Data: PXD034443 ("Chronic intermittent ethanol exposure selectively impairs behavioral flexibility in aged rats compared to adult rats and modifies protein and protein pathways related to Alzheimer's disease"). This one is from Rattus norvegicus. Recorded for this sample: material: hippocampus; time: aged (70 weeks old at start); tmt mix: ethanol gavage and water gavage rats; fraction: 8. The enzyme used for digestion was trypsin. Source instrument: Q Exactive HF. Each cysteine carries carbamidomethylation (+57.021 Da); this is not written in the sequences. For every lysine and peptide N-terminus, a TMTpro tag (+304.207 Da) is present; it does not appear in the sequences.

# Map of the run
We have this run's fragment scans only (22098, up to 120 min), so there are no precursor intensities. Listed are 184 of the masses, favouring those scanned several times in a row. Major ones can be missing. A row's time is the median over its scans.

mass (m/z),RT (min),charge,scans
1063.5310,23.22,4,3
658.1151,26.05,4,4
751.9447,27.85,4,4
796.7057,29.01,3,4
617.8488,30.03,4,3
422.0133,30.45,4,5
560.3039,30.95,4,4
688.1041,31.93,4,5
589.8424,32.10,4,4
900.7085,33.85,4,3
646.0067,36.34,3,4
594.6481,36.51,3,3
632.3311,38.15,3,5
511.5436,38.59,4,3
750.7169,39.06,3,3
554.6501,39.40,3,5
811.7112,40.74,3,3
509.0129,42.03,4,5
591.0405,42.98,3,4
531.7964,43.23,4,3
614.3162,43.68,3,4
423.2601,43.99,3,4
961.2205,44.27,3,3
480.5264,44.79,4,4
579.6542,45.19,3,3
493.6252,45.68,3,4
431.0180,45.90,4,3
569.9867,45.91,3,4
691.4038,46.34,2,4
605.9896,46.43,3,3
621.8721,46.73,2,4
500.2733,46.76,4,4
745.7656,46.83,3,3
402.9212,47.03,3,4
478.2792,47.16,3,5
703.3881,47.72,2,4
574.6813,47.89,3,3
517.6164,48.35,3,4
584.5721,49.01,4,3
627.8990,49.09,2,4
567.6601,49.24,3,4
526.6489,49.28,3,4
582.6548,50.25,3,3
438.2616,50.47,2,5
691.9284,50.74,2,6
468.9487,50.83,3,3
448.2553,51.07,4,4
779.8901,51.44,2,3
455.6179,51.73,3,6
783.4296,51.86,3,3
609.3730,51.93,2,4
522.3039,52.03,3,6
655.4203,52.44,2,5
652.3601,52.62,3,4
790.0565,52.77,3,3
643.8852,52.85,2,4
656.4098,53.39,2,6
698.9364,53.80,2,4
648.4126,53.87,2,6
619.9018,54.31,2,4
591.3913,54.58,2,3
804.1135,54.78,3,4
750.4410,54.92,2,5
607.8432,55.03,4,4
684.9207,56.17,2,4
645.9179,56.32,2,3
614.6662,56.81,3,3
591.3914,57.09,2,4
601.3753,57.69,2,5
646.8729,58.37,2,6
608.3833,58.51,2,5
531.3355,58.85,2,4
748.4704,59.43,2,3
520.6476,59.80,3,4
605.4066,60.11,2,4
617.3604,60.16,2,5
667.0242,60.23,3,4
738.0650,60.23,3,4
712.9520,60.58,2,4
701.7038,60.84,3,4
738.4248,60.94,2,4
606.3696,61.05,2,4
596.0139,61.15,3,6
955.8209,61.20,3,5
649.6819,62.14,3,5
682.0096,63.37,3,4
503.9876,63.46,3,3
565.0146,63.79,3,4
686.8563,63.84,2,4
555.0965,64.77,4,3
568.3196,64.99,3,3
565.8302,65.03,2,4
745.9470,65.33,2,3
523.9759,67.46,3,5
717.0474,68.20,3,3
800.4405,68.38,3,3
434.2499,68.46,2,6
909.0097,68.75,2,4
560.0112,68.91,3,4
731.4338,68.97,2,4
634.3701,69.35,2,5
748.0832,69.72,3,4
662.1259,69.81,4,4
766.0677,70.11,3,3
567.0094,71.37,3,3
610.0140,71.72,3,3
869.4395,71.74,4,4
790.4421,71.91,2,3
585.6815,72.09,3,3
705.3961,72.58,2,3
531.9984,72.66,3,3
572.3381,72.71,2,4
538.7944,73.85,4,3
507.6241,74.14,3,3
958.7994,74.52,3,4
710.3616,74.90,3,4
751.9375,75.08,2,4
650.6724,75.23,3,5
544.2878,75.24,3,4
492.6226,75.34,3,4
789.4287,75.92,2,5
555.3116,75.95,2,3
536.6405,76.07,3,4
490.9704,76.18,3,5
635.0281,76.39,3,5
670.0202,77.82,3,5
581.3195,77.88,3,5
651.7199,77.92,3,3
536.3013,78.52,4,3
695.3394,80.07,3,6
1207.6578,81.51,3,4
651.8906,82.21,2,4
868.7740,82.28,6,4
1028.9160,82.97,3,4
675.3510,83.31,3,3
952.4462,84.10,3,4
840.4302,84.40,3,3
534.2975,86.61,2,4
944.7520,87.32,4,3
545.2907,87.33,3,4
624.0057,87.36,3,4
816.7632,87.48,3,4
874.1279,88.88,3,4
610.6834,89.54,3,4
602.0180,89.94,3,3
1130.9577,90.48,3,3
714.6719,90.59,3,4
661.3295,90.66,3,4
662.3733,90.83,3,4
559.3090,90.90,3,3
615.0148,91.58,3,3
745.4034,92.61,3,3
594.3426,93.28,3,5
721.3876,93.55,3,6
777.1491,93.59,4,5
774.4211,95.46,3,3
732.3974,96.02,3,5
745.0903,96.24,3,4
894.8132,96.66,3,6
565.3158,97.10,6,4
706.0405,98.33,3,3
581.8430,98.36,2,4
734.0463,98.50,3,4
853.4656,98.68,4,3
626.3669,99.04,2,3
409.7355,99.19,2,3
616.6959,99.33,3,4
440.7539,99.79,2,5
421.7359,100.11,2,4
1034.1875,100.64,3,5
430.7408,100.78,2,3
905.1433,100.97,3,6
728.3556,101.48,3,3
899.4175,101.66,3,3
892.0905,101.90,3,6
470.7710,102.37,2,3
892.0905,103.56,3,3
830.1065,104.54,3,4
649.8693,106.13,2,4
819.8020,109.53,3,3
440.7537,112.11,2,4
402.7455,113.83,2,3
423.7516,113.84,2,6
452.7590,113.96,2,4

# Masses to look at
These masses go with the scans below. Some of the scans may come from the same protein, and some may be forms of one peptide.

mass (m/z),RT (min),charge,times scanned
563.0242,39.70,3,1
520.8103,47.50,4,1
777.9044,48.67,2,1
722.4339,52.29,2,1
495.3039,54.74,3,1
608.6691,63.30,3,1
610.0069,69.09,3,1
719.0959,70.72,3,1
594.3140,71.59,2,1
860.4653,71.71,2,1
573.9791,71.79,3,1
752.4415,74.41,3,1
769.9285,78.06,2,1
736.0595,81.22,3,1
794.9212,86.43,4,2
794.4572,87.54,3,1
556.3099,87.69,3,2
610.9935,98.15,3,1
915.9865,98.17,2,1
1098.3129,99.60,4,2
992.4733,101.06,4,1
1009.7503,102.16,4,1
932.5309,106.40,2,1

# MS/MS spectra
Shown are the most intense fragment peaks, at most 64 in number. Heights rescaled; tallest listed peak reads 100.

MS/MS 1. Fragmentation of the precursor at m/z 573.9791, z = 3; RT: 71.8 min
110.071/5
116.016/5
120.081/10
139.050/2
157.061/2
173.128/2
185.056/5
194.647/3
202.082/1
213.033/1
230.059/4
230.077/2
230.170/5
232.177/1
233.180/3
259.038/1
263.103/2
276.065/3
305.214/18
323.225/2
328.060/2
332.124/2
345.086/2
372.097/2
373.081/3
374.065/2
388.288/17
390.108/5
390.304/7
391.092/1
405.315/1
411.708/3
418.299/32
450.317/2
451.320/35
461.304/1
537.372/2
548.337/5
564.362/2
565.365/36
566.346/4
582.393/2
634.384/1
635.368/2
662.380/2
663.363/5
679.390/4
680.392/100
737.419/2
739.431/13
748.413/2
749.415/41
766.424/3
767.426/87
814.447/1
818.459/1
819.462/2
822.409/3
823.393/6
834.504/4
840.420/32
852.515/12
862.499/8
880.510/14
Assignment: LFDSICNN(deam)K
Chance of being right: 0.95
Lower-ranked matches: n/a
Peaks accounted for: 120.081 is immonium F; 202.082 is int NN(deam)-CO; 230.077 is int NN(deam); 263.103 is int FD; 305.214 is intact tag; 390.108 is int CNN(deam); 390.304 is a1; 418.299 is b1; 451.320 is y1; 537.372 is a2; 548.337 is y2-H2O; 565.365 is b2; 566.346 is y2; 662.380 is b3-H2O; 663.363 is y3-NH3; 680.392 is b3; 739.431 is a4; 749.415 is b4-H2O; 767.426 is b4; 822.409 is y4-H2O; 823.393 is y4-NH3; 840.420 is y4; 852.515 is a5; 862.499 is b5-H2O; 880.510 is b5

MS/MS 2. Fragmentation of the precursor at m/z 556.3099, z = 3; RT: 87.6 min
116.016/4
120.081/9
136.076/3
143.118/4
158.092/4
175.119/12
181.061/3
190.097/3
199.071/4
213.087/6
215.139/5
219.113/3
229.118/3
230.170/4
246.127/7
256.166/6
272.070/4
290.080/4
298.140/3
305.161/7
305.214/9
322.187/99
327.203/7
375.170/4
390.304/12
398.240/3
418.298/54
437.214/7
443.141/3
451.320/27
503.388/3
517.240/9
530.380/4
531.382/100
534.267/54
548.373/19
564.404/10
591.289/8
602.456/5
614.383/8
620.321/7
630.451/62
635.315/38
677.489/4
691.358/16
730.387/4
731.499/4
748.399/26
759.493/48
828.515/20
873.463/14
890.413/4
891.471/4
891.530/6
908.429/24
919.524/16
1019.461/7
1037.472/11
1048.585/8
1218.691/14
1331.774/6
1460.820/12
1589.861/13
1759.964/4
Assignment: ILVECLTPDFR
Chance of being right: 0.99
Lower-ranked matches: n/a
Peaks accounted for: 120.081 is immonium F; 158.092 is y1-NH3; 175.119 is y1; 213.087 is int PD; 215.139 is int LT; 219.113 is y3++; 229.118 is int VE; 272.070 is int EC-H2O; 290.080 is int EC; 305.161 is y2-NH3; 305.214 is intact tag; 322.187 is y2; 375.170 is int CLT; 390.304 is a1; 418.298 is b1; 437.214 is y3; 503.388 is a2; 517.240 is y4-NH3; 531.382 is b2; 534.267 is y4; 602.456 is a3; 630.451 is b3; 635.315 is y5; 730.387 is y6-H2O; 731.499 is a4; 748.399 is y6; 759.493 is b4; 890.413 is y7-H2O; 891.530 is a5; 908.429 is y7; 919.524 is b5; 1019.461 is y8-H2O; 1037.472 is y8

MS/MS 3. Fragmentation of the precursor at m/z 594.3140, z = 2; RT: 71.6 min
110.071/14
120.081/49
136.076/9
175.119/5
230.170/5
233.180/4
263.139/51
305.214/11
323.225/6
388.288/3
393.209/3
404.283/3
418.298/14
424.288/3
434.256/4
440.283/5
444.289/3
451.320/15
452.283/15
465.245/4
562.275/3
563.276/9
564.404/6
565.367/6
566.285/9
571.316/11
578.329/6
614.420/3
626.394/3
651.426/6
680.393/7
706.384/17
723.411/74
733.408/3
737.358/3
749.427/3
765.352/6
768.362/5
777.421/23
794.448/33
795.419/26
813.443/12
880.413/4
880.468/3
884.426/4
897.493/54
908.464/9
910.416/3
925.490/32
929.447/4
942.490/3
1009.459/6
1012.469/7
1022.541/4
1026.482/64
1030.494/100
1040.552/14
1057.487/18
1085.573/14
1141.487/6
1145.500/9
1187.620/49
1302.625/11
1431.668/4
Assignment: RFDAMPF
Chance of being right: 0.90
Lower-ranked matches: n/a
Peaks accounted for: 120.081 is immonium F; 263.139 is y2; 305.214 is intact tag; 706.384 is b3-NH3; 723.411 is b3; 777.421 is b4-NH3; 794.448 is b4; 897.493 is a5; 908.464 is b5-NH3; 925.490 is b5; 1022.541 is b6; 1187.620 is parent

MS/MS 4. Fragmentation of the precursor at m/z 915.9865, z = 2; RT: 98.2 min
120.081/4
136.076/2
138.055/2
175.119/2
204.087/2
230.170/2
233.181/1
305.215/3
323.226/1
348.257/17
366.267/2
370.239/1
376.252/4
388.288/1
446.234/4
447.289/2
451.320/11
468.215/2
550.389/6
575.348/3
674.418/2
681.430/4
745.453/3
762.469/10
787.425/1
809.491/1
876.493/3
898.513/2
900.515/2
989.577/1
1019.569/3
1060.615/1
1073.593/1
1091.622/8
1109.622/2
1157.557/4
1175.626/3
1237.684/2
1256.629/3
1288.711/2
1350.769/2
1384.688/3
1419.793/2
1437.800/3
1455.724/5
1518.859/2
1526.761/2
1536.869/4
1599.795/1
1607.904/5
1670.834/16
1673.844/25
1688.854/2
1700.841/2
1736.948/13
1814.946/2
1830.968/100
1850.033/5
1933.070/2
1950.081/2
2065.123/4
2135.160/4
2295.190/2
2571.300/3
Assignment: AAQVAMIANFMGFR
Chance of being right: 0.99
Lower-ranked matches: n/a
Peaks accounted for: 120.081 is immonium F; 175.119 is y1; 305.215 is intact tag; 348.257 is a1; 376.252 is b1; 447.289 is b2; 575.348 is b3; 674.418 is b4; 745.453 is b5; 876.493 is b6; 989.577 is b7; 1060.615 is b8; 1157.557 is y10; 1256.629 is y11; 1384.688 is y12; 1455.724 is y13; 1830.968 is parent

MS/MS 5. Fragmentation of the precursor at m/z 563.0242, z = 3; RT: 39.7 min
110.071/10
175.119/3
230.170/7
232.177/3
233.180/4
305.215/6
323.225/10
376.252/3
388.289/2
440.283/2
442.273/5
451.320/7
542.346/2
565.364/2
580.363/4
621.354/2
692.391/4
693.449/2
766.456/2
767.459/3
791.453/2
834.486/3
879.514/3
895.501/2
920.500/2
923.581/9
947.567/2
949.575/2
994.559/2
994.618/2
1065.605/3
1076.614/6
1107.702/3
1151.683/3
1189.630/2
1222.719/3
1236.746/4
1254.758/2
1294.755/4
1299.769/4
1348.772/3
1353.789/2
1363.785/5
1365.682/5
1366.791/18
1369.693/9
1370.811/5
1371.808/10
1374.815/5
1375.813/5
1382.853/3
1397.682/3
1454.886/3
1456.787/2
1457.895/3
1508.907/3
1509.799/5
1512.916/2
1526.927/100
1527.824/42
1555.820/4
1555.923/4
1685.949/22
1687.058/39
Assignment: AKDALEK
Chance of being right: 0.90
Lower-ranked matches: n/a
Peaks accounted for: 305.215 is intact tag; 376.252 is b1; 451.320 is y1; 580.363 is y2; 693.449 is y3; 879.514 is y5; 923.581 is b3; 994.618 is b4; 1107.702 is b5; 1236.746 is b6; 1687.058 is parent

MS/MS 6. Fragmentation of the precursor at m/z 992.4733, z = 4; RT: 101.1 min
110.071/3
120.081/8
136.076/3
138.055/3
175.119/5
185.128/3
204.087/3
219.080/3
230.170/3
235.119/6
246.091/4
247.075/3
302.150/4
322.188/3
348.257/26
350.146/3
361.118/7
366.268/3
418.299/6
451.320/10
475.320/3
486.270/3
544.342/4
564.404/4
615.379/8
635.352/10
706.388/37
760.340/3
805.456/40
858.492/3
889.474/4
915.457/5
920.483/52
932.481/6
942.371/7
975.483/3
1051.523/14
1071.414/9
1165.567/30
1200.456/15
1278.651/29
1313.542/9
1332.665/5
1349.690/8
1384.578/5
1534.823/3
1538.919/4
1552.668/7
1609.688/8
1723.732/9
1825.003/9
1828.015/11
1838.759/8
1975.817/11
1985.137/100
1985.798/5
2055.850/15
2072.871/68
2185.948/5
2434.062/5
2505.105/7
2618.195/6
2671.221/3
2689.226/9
Assignment: LGCAVDMNIALATFIPHDNGPAAIEECCNWFR
Chance of being right: 0.99
Lower-ranked matches: n/a
Peaks accounted for: 110.071 is immonium H; 120.081 is immonium F; 175.119 is y1; 185.128 is int IA; 219.080 is int DM-CO; 235.119 is int PH; 246.091 is int MN; 247.075 is int DM; 322.188 is y2; 350.146 is int PHD; 361.118 is int DMN; 418.299 is b1; 475.320 is b2; 635.352 is b3; 706.388 is b4; 805.456 is b5; 920.483 is b6; 942.371 is y6; 1051.523 is b7; 1071.414 is y7; 1165.567 is b8; 1200.456 is y8; 1278.651 is b9; 1313.542 is y9; 1332.665 is b10-NH3; 1349.690 is b10; 1384.578 is y10; 1552.668 is y12; 1609.688 is y13; 1723.732 is y14; 1838.759 is y15; 1975.817 is y16; 2055.850 is y17-NH3; 2072.871 is y17; 2185.948 is y18; 2434.062 is y20; 2505.105 is y21; 2618.195 is y22; 2671.221 is y23-H2O; 2689.226 is y23

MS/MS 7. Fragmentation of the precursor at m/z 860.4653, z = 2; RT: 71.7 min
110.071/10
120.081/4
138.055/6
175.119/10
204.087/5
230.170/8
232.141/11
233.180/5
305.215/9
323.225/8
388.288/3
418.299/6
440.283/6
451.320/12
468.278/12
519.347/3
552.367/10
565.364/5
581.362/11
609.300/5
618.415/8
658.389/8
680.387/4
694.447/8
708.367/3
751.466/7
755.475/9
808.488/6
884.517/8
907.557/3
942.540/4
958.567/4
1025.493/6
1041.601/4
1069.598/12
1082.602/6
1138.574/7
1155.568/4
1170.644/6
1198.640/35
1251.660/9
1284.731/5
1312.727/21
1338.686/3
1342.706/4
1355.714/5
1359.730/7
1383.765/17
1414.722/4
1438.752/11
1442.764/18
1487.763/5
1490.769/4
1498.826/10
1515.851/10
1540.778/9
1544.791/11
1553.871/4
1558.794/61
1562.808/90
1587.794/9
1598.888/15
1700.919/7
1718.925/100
Assignment: LFDSICN(deam)NK
Chance of being right: 0.35
Lower-ranked matches: LFDSICNN(deam)K (confidence 0.05)
These differ only in where the modification sits.
Peaks accounted for (first sequence): 120.081 is immonium F; 305.215 is intact tag; 418.299 is b1; 451.320 is y1; 565.364 is b2; 680.387 is b3; 1155.568 is b7

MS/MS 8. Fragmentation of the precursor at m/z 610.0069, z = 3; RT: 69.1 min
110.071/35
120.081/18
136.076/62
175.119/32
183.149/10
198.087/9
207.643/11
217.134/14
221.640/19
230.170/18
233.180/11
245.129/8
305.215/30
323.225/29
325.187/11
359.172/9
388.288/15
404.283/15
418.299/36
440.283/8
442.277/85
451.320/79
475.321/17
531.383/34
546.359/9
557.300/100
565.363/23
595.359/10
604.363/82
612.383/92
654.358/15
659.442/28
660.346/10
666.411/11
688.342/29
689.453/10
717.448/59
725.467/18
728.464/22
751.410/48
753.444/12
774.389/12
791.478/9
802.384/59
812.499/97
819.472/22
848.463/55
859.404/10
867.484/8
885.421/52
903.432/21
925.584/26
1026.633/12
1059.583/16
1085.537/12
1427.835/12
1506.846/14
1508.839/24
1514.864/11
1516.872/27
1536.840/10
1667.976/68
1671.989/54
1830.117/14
Assignment: HDMNTLSLPLNIR
Chance of being right: 0.99
Lower-ranked matches: n/a
Peaks accounted for: 110.071 is immonium H; 175.119 is y1; 221.640 is b1++; 305.215 is intact tag; 325.187 is int PLN; 442.277 is b1; 557.300 is b2; 595.359 is y5-NH3; 612.383 is y5; 660.346 is a3; 688.342 is b3; 725.467 is y6; 774.389 is a4; 802.384 is b4; 812.499 is y7; 885.421 is b5-H2O; 903.432 is b5; 925.584 is y8; 1026.633 is y9; 1085.537 is b7-H2O

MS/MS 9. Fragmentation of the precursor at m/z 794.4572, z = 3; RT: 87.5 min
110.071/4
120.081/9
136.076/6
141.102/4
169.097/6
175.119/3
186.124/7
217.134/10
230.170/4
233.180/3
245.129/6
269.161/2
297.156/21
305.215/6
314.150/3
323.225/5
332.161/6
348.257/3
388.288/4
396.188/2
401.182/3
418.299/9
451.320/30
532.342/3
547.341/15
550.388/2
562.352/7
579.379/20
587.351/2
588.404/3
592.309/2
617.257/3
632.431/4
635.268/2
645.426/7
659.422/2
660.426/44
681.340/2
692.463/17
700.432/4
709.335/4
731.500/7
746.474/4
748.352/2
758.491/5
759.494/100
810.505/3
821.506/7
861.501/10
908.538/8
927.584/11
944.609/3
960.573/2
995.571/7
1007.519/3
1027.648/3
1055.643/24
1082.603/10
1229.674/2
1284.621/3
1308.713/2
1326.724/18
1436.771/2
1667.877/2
Assignment: LELVPAQPFSSSELQK
Chance of being right: 0.99
Lower-ranked matches: n/a
Peaks accounted for: 120.081 is immonium F; 141.102 is int PA-CO; 169.097 is int PA; 217.134 is int PF-CO; 245.129 is int PF; 297.156 is int PAQ; 305.215 is intact tag; 314.150 is int PFS-H2O; 332.161 is int PFS; 418.299 is b1; 451.320 is y1; 547.341 is b2; 562.352 is y2-NH3; 579.379 is y2; 632.431 is a3; 635.268 is int PFSSSE; 660.426 is b3; 692.463 is y3; 731.500 is a4; 759.494 is b4; 821.506 is y4; 908.538 is y5; 927.584 is b6; 995.571 is y6; 1027.648 is a7; 1055.643 is b7; 1082.603 is y7; 1229.674 is y8; 1308.713 is y9-H2O; 1326.724 is y9; 1436.771 is y10-H2O

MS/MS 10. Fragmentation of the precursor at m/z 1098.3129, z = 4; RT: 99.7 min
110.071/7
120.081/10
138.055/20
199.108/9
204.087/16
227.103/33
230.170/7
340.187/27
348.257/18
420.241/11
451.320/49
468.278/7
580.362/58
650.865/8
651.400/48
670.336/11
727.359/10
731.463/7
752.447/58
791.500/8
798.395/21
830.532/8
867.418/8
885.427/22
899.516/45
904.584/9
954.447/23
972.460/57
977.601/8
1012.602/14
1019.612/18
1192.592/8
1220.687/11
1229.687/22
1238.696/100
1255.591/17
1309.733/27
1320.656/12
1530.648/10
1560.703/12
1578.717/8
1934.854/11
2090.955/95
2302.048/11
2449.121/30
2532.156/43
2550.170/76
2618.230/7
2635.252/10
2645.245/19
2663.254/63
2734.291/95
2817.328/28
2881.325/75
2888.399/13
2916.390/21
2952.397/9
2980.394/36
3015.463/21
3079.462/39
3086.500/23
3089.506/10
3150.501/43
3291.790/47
Assignment: DSYGASSPWCDYQLRPNFTIAM(ox)VVAPELFTAEK picked at isotope +2
Chance of being right: 0.90
Lower-ranked matches: n/a
Peaks accounted for: 120.081 is immonium F; 199.108 is int PE-CO; 227.103 is int PE; 340.187 is int PEL; 420.241 is b1; 451.320 is y1; 580.362 is y2; 651.400 is y3; 670.336 is b3; 727.359 is b4; 752.447 is y4; 798.395 is b5; 867.418 is b6-H2O; 885.427 is b6; 899.516 is y5; 954.447 is b7-H2O; 972.460 is b7; 1012.602 is y6; 1220.687 is y8-H2O; 1238.696 is y8; 1255.591 is b9; 1309.733 is y9; 1530.648 is b11; 1934.854 is b14; 2090.955 is b15; 2302.048 is b17; 2449.121 is b18; 2532.156 is b19-H2O; 2550.170 is b19; 2635.252 is a20; 2645.245 is b20-H2O; 2663.254 is b20; 2734.291 is b21; 2817.328 is b22-CH4SO; 2881.325 is b22; 2916.390 is b23-CH4SO; 2952.397 is a23; 2980.394 is b23; 3015.463 is b24-CH4SO; 3079.462 is b24; 3086.500 is b25-CH4SO; 3150.501 is b25

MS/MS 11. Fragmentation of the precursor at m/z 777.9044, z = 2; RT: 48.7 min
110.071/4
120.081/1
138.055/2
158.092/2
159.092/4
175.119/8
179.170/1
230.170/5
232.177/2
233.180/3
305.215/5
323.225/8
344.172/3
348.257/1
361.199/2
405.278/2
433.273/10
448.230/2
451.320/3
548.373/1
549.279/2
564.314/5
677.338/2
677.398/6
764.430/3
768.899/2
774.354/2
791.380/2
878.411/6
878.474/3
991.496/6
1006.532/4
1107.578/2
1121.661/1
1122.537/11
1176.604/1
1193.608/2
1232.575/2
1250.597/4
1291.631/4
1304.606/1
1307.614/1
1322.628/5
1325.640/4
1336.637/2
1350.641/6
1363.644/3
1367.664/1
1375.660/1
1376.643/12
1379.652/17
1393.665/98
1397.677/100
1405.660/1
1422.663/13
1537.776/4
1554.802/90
Assignment: QMLSNQTSWR
Chance of being right: 0.99
Lower-ranked matches: n/a
Peaks accounted for: 158.092 is y1-NH3; 159.092 is immonium W; 175.119 is y1; 305.215 is intact tag; 344.172 is y2-NH3; 361.199 is y2; 405.278 is a1; 433.273 is b1; 448.230 is y3; 549.279 is y4; 564.314 is b2; 677.338 is y5; 677.398 is b3; 764.430 is b4; 768.899 is parent-H2O++; 774.354 is y6-NH3; 791.380 is y6; 878.411 is y7; 878.474 is b5; 991.496 is y8; 1006.532 is b6; 1107.578 is b7; 1122.537 is y9; 1176.604 is b8-H2O; 1554.802 is parent

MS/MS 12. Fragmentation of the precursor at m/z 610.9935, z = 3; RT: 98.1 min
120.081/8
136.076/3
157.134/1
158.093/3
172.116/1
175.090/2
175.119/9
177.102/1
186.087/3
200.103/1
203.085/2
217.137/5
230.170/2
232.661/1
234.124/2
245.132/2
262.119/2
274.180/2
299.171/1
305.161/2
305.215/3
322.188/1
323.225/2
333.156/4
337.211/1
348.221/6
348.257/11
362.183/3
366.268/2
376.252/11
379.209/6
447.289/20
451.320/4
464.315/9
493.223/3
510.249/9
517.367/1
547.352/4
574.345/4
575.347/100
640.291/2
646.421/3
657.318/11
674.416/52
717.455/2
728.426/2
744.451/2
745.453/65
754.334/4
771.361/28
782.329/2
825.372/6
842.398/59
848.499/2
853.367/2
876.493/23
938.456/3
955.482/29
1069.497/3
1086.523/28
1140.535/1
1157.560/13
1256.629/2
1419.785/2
The same neutral mass as scan 4, in a different charge state and at about the same time. The peaks in common include scan 4's b2, b3, b4, b5, b6, y1, y10 and y11.
Assignment: AAQVAMIANFMGFR
Chance of being right: 0.99
Lower-ranked matches: n/a
Peaks accounted for: 120.081 is immonium F; 158.093 is y1-NH3; 175.090 is int AM-CO; 175.119 is y1; 186.087 is int AN; 200.103 is int AQ; 203.085 is int AM; 217.137 is int MI-CO; 234.124 is int NF-CO; 245.132 is int MI; 262.119 is int NF; 299.171 is int AQV; 305.161 is y2-NH3; 305.215 is intact tag; 322.188 is y2; 333.156 is int ANF; 348.257 is a1; 362.183 is y3-NH3; 376.252 is b1; 379.209 is y3; 447.289 is b2; 493.223 is y4-NH3; 510.249 is y4; 547.352 is a3; 575.347 is b3; 640.291 is y5-NH3; 646.421 is a4; 657.318 is y5; 674.416 is b4; 717.455 is a5; 728.426 is b5-NH3; 745.453 is b5; 754.334 is y6-NH3; 771.361 is y6; 825.372 is y7-NH3; 842.398 is y7; 848.499 is a6; 876.493 is b6; 938.456 is y8-NH3; 955.482 is y8; 1069.497 is y9-NH3; 1086.523 is y9; 1140.535 is y10-NH3; 1157.560 is y10; 1256.629 is y11

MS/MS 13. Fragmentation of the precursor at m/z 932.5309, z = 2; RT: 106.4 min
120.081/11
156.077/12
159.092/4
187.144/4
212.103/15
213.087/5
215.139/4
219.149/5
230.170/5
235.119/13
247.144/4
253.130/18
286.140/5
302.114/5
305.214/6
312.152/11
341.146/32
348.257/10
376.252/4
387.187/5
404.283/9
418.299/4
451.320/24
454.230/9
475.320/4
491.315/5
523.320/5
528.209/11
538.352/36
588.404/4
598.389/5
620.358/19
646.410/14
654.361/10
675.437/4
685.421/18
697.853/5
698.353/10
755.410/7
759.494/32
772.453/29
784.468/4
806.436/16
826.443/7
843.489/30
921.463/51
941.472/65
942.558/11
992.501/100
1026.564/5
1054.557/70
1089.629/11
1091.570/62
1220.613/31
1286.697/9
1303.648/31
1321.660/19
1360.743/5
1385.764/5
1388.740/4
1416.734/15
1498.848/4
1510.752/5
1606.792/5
Assignment: LLDLPWEDVLLPH
Chance of being right: 0.90
Lower-ranked matches: n/a
Peaks accounted for: 156.077 is y1; 159.092 is immonium W; 235.119 is y2-H2O; 253.130 is y2; 305.214 is intact tag; 418.299 is b1; 646.410 is b3; 759.494 is b4; 1286.697 is b8; 1385.764 is b9; 1498.848 is b10

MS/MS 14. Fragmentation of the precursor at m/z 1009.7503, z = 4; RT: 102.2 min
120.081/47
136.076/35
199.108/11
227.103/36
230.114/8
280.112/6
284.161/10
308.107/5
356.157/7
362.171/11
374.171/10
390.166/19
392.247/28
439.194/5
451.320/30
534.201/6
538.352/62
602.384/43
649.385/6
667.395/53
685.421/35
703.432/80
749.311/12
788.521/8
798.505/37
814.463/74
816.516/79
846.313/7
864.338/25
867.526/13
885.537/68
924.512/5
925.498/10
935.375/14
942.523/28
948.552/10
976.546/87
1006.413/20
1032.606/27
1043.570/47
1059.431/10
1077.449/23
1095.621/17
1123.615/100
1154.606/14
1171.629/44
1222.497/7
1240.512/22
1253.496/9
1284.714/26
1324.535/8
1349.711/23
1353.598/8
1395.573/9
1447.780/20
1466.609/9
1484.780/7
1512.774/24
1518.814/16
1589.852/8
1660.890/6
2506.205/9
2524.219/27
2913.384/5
Assignment: SPLTICFPEYPGSNTYEDAAAYIQTQFESK
Chance of being right: 0.99
Lower-ranked matches: n/a
Peaks accounted for: 120.081 is immonium F; 136.076 is immonium Y; 199.108 is int PE-CO; 227.103 is int PE; 230.114 is int QT; 280.112 is int CF-CO; 308.107 is int CF; 356.157 is int PGSN; 374.171 is int FPE; 390.166 is int PEY; 392.247 is b1; 451.320 is y1; 534.201 is int CFPE; 538.352 is y2; 602.384 is b3; 649.385 is y3-H2O; 667.395 is y3; 685.421 is b4-H2O; 703.432 is b4; 788.521 is a5; 798.505 is b5-H2O; 814.463 is y4; 816.516 is b5; 924.512 is y5-H2O; 925.498 is y5-NH3; 942.523 is y5; 948.552 is a6; 976.546 is b6; 1043.570 is y6; 1095.621 is a7; 1123.615 is b7; 1154.606 is y7-NH3; 1171.629 is y7; 1284.714 is y8; 1349.711 is b9; 1447.780 is y9; 1484.780 is a10; 1512.774 is b10; 1518.814 is y10; 1589.852 is y11; 1660.890 is y12; 2506.205 is y20-H2O; 2524.219 is y20; 2913.384 is y23

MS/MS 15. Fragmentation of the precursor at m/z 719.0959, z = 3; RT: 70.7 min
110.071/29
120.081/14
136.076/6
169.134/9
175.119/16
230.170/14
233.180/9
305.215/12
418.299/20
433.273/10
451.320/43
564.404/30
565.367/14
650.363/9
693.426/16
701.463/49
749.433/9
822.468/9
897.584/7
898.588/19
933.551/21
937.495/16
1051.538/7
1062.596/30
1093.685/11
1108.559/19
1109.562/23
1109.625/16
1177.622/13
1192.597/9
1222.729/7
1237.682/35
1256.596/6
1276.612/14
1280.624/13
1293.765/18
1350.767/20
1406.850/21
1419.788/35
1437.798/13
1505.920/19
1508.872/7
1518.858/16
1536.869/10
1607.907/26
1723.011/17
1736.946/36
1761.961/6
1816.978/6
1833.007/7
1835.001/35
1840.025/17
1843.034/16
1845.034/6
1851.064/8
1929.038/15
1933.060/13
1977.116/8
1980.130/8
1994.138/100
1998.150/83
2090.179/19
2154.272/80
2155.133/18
Assignment: QLKDEAIVYLAQR
Chance of being right: 0.99
Lower-ranked matches: n/a
Peaks accounted for: 136.076 is immonium Y; 175.119 is y1; 305.215 is intact tag; 433.273 is b1; 650.363 is y5; 749.433 is y6; 933.551 is y8; 1062.596 is y9; 1093.685 is b4; 1177.622 is y10; 1222.729 is b5; 1293.765 is b6; 1406.850 is b7; 1505.920 is b8; 1723.011 is y12
Likely also present: LFQEDNGM(ox)PVHLK, 3+, precursor 718.06. Ions: 451.320 is y1; 564.404 is y2; 565.367 is b2; 693.426 is b3; 701.463 is y3; 822.468 is b4; 897.584 is y5; 937.495 is b5; 1051.538 is b6; 1108.559 is b7

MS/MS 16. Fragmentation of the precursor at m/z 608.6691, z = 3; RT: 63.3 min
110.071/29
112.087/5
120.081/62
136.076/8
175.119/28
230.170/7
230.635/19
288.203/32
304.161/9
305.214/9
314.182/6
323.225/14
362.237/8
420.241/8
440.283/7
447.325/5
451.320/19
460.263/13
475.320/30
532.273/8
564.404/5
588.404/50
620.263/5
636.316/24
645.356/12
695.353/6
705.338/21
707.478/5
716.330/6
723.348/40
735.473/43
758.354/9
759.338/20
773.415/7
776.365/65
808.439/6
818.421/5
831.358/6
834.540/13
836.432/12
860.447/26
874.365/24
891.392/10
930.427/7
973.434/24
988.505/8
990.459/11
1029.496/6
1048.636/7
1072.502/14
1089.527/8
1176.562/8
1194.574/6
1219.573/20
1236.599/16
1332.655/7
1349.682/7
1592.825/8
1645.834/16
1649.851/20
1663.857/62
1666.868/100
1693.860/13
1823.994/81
Assignment: GLIFVVDSNDRER
Chance of being right: 0.99
Lower-ranked matches: n/a
Peaks accounted for: 112.087 is immonium R-NH3; 120.081 is immonium F; 175.119 is y1; 230.635 is y3++; 304.161 is y2; 305.214 is intact tag; 362.237 is b1; 447.325 is a2; 460.263 is y3; 475.320 is b2; 588.404 is b3; 707.478 is a4; 735.473 is b4; 758.354 is y6-H2O; 759.338 is y6-NH3; 776.365 is y6; 834.540 is b5; 874.365 is y7-NH3; 891.392 is y7; 973.434 is y8-NH3; 990.459 is y8; 1048.636 is b7; 1072.502 is y9-NH3; 1089.527 is y9; 1219.573 is y10-NH3; 1236.599 is y10; 1332.655 is y11-NH3; 1349.682 is y11; 1823.994 is parent

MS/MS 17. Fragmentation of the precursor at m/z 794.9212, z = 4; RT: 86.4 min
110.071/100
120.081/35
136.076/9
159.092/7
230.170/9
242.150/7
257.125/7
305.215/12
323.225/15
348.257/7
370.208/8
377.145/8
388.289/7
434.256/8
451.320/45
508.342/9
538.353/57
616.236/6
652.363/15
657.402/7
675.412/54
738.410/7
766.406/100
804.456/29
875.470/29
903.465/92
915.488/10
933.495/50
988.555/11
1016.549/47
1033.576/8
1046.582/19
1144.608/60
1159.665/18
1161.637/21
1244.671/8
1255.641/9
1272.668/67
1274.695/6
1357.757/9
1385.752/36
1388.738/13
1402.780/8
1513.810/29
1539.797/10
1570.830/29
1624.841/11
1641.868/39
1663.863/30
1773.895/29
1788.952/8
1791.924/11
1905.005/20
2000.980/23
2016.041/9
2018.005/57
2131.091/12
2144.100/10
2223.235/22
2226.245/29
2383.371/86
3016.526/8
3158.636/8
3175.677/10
Assignment: EFANHLQQLQGAFNDLIEEHSK
Chance of being right: 0.99
Lower-ranked matches: n/a
Peaks accounted for: 110.071 is immonium H; 120.081 is immonium F; 242.150 is int LQ; 257.125 is int QQ; 305.215 is intact tag; 370.208 is int LQQ; 377.145 is int FND; 434.256 is b1; 451.320 is y1; 538.353 is y2; 652.363 is b3; 657.402 is y3-H2O; 675.412 is y3; 738.410 is a4; 766.406 is b4; 804.456 is y4; 875.470 is a5; 903.465 is b5; 915.488 is y5-H2O; 933.495 is y5; 988.555 is a6; 1016.549 is b6; 1046.582 is y6; 1144.608 is b7; 1159.665 is y7; 1244.671 is a8; 1255.641 is b8-NH3; 1272.668 is b8; 1274.695 is y8; 1357.757 is a9; 1385.752 is b9; 1388.738 is y9; 1513.810 is b10; 1570.830 is b11; 1624.841 is b12-NH3; 1641.868 is b12; 1663.863 is y12; 1773.895 is y13-H2O; 1788.952 is b13; 1791.924 is y13; 1905.005 is y14; 2000.980 is b15-NH3; 2016.041 is y15-NH3; 2018.005 is b15; 2131.091 is b16; 2144.100 is y16-NH3

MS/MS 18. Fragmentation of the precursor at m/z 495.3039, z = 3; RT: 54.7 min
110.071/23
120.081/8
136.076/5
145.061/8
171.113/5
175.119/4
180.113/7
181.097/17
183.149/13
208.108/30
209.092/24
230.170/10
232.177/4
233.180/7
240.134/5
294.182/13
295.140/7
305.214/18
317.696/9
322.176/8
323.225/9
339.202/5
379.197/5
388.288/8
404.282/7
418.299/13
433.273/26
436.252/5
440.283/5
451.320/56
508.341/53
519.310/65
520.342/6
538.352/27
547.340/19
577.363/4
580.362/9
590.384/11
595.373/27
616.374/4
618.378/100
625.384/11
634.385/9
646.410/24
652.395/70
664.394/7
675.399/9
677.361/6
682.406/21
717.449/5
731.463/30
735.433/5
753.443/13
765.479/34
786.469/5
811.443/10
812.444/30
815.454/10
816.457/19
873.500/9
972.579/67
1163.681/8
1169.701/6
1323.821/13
Assignment: VDVIAGSSK
Chance of being right: 0.99
Lower-ranked matches: n/a
Peaks accounted for: 305.214 is intact tag; 404.282 is b1; 451.320 is y1; 519.310 is b2; 520.342 is y2-H2O; 538.352 is y2; 590.384 is a3; 618.378 is b3; 625.384 is y3; 664.394 is y4-H2O; 682.406 is y4; 731.463 is b4; 735.433 is y5-H2O; 753.443 is y5

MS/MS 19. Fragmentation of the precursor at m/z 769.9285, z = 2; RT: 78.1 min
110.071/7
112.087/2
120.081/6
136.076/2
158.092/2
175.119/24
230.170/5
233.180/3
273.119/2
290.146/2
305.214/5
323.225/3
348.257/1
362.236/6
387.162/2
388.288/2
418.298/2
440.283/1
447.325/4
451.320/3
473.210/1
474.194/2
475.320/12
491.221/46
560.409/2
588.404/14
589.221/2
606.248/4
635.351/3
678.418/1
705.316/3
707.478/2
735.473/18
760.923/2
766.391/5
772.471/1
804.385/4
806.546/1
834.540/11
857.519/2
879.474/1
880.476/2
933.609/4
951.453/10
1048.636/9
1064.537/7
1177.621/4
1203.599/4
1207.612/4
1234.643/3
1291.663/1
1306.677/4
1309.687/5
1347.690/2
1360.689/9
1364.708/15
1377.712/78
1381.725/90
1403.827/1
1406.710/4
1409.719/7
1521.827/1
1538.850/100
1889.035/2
Against scan 16, the neutral mass is about 285.14 Da lighter. Shared peaks include that scan's b1, b2, b3, b4, b5, b7 and y1. Shifted by that mass: scan 16's y6 to 491.221 (y4 here), y7 to 606.248 (y5 here), y8 to 705.316 (y6 here), y9 to 804.385 (y7 here), y10 to 951.453 (y8 here).
Assignment: GLIFVVDSNDR
Chance of being right: 0.99
Lower-ranked matches: n/a
Peaks accounted for: 112.087 is immonium R-NH3; 120.081 is immonium F; 158.092 is y1-NH3; 175.119 is y1; 273.119 is y2-NH3; 290.146 is y2; 305.214 is intact tag; 362.236 is b1; 387.162 is y3-NH3; 447.325 is a2; 473.210 is y4-H2O; 474.194 is y4-NH3; 475.320 is b2; 491.221 is y4; 560.409 is a3; 588.404 is b3; 589.221 is y5-NH3; 606.248 is y5; 705.316 is y6; 707.478 is a4; 735.473 is b4; 760.923 is parent-H2O++; 804.385 is y7; 806.546 is a5; 834.540 is b5; 933.609 is b6; 951.453 is y8; 1048.636 is b7; 1064.537 is y9; 1177.621 is y10; 1538.850 is parent

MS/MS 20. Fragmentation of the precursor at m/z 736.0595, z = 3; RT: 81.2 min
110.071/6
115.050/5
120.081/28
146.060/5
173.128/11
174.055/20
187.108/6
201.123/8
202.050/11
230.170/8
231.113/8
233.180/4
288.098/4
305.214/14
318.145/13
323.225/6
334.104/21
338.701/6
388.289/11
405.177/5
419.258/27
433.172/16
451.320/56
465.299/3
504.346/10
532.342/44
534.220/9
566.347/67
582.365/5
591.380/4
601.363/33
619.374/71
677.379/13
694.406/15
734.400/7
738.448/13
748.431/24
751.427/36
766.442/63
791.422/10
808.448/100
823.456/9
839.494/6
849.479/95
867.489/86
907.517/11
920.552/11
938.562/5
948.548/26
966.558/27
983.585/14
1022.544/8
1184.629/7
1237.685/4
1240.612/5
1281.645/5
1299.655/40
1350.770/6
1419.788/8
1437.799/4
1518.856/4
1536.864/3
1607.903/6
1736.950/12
Assignment: NISFTVW(diox)DVGGQDK
Chance of being right: 0.90
Lower-ranked matches: n/a
Peaks accounted for: 115.050 is int GG; 120.081 is immonium F; 173.128 is int IS-CO; 201.123 is int IS; 305.214 is intact tag; 318.145 is int VW(diox); 334.104 is int W(diox)D; 338.701 is y3-H2O++; 419.258 is b1; 433.172 is int VW(diox)D; 451.320 is y1; 504.346 is a2; 532.342 is b2; 534.220 is int TVW(diox)D; 566.347 is y2; 591.380 is a3; 601.363 is b3-H2O; 619.374 is b3; 677.379 is y3-NH3; 694.406 is y3; 734.400 is y4-NH3; 738.448 is a4; 748.431 is b4-H2O; 751.427 is y4; 766.442 is b4; 791.422 is y5-NH3; 808.448 is y5; 839.494 is a5; 849.479 is b5-H2O; 867.489 is b5; 907.517 is y6; 938.562 is a6; 948.548 is b6-H2O; 966.558 is b6; 1022.544 is y7; 1184.629 is b7; 1240.612 is y8; 1281.645 is b8-H2O; 1299.655 is b8

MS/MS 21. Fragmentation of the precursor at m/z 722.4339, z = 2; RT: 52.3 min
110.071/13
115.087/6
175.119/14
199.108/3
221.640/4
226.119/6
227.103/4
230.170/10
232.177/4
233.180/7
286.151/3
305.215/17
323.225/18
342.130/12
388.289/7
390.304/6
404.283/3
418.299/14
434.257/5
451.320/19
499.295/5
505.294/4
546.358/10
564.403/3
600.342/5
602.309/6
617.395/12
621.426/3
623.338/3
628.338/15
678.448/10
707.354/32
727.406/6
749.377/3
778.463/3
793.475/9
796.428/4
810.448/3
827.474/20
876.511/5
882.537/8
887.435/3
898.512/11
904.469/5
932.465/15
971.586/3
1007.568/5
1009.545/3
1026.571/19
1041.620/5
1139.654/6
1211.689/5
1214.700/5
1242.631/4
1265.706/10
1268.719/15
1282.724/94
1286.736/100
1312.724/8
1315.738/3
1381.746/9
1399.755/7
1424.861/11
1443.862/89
Assignment: LQAPSVAAVQR
Chance of being right: 0.99
Lower-ranked matches: n/a
Peaks accounted for: 175.119 is y1; 286.151 is y2-NH3; 305.215 is intact tag; 390.304 is a1; 418.299 is b1; 546.358 is b2; 617.395 is b3; 810.448 is y8-NH3; 827.474 is y8; 882.537 is b6-H2O; 898.512 is y9; 971.586 is b7; 1009.545 is y10-NH3; 1026.571 is y10; 1443.862 is parent

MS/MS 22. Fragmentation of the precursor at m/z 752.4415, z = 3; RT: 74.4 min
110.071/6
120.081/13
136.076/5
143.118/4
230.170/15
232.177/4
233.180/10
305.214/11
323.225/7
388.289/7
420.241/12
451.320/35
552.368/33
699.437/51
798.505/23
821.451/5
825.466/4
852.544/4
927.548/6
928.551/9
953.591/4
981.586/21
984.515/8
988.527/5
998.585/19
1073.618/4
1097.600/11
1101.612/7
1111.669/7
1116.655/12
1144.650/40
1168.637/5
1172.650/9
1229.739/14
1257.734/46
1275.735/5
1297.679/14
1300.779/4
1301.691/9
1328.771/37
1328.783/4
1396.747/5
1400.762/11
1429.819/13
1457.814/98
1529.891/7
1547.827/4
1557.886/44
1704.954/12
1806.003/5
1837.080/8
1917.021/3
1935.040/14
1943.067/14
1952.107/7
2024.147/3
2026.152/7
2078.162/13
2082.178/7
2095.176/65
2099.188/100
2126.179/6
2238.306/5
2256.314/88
Assignment: DKEYLAEVFTK
Chance of being right: 0.99
Lower-ranked matches: n/a
Peaks accounted for: 120.081 is immonium F; 136.076 is immonium Y; 305.214 is intact tag; 420.241 is b1; 451.320 is y1; 552.368 is y2; 699.437 is y3; 798.505 is y4; 852.544 is b2; 927.548 is y5; 953.591 is a3; 981.586 is b3; 998.585 is y6; 1111.669 is y7; 1116.655 is a4; 1144.650 is b4; 1229.739 is a5; 1257.734 is b5; 1300.779 is a6; 1328.771 is b6; 1429.819 is a7; 1457.814 is b7

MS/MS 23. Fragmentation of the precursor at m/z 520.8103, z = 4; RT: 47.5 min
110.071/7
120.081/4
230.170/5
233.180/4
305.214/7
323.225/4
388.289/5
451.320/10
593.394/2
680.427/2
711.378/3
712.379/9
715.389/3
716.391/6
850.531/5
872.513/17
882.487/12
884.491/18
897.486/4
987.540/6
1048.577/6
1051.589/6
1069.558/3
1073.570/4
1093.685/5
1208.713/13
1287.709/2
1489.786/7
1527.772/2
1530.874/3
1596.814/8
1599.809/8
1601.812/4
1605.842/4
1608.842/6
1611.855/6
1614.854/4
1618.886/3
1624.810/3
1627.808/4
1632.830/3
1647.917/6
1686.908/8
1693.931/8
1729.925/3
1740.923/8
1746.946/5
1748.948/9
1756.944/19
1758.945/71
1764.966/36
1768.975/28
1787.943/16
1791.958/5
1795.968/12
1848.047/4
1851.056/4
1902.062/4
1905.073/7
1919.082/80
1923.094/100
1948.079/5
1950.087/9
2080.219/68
Assignment: NLKEDGISAAK, carrying a sodium ion in place of a proton (+21.982 Da) at an undetermined site
Chance of being right: 0.40
Lower-ranked matches: n/a
Peaks accounted for: 305.214 is intact tag; 451.320 is y1; 593.394 is y3; 680.427 is y4; 850.531 is y6; 987.540 is y7; 1093.685 is b4; 1287.709 is b6; 1530.874 is y9-H2O; 2080.219 is parent

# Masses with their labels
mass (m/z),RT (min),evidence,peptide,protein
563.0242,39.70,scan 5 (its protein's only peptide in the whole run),AKDALEK,Ssb (rests on one peptide)
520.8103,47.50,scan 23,"NLKEDGISAAK and a sodium ion in place of a proton (+21.982 Da), position not fixed by the fragments (only a guess)","Gnao1, if the peptide is right"
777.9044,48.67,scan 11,QMLSNQTSWR,Bnip1
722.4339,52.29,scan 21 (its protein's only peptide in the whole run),LQAPSVAAVQR,Gprin2 (rests on one peptide)
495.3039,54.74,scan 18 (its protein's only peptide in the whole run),VDVIAGSSK,Brd4 (rests on one peptide)
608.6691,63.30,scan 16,GLIFVVDSNDRER,Arf1 (or a close relative)
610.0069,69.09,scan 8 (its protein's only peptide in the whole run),HDMNTLSLPLNIR,Tmcc3 (rests on one peptide)
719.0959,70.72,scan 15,QLKDEAIVYLAQR,Fbxl15
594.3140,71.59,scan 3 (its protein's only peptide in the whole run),RFDAMPF,Pa2g4 (rests on one peptide)
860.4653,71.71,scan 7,LFDSICN(deam)NK (only a guess),"Gnao1 (or a close relative), if the peptide is right"
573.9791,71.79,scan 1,LFDSICNN(deam)K,Gnao1 (or a close relative)
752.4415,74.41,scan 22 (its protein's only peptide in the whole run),DKEYLAEVFTK,Dmac2l (rests on one peptide)
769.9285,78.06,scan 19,GLIFVVDSNDR,Arf1 (or a close relative)
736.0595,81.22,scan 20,NISFTVW(diox)DVGGQDK,Arf1 (or a close relative)
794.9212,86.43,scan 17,EFANHLQQLQGAFNDLIEEHSK,Numa1
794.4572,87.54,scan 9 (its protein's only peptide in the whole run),LELVPAQPFSSSELQK,Plekhg1 (rests on one peptide)
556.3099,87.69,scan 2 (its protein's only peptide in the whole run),ILVECLTPDFR,Lias (rests on one peptide)
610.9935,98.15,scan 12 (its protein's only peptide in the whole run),AAQVAMIANFMGFR,Agt (rests on one peptide)
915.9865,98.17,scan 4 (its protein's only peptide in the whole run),AAQVAMIANFMGFR,Agt (rests on one peptide)
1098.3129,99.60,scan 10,DSYGASSPWCDYQLRPNFTIAM(ox)VVAPELFTAEK picked at isotope +2,Agl
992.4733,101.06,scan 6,LGCAVDMNIALATFIPHDNGPAAIEECCNWFR,Agl
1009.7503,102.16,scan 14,SPLTICFPEYPGSNTYEDAAAYIQTQFESK,Gnao1
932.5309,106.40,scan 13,LLDLPWEDVLLPH,Fbxl15

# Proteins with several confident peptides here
- Scans 1 and 14: 2 peptides of Guanine nucleotide-binding protein G(o) subunit alpha (Gnao1, P59215). These scans cover residues 250-258 and 282-311 of its 354 residues. 1 of the peptides could also come from a close relative. Scans 7 and 23 may belong here too.
- Scans 6 and 10: 2 peptides of Glycogen debranching enzyme (Agl, A6HVA9). These scans cover residues 344-375 and 1364-1396 of its 1532 residues.
- Scans 13 and 15: 2 peptides of F-box/LRR-repeat protein 15 (Fbxl15, D4ABB4). These scans cover residues 19-31 and 178-190 of its 300 residues.
- Scans 16, 19 and 20: 3 peptides of ADP-ribosylation factor 1 (Arf1, P84079). These scans cover residues 60-73 and 87-99 of its 181 residues. Each could also come from a close relative.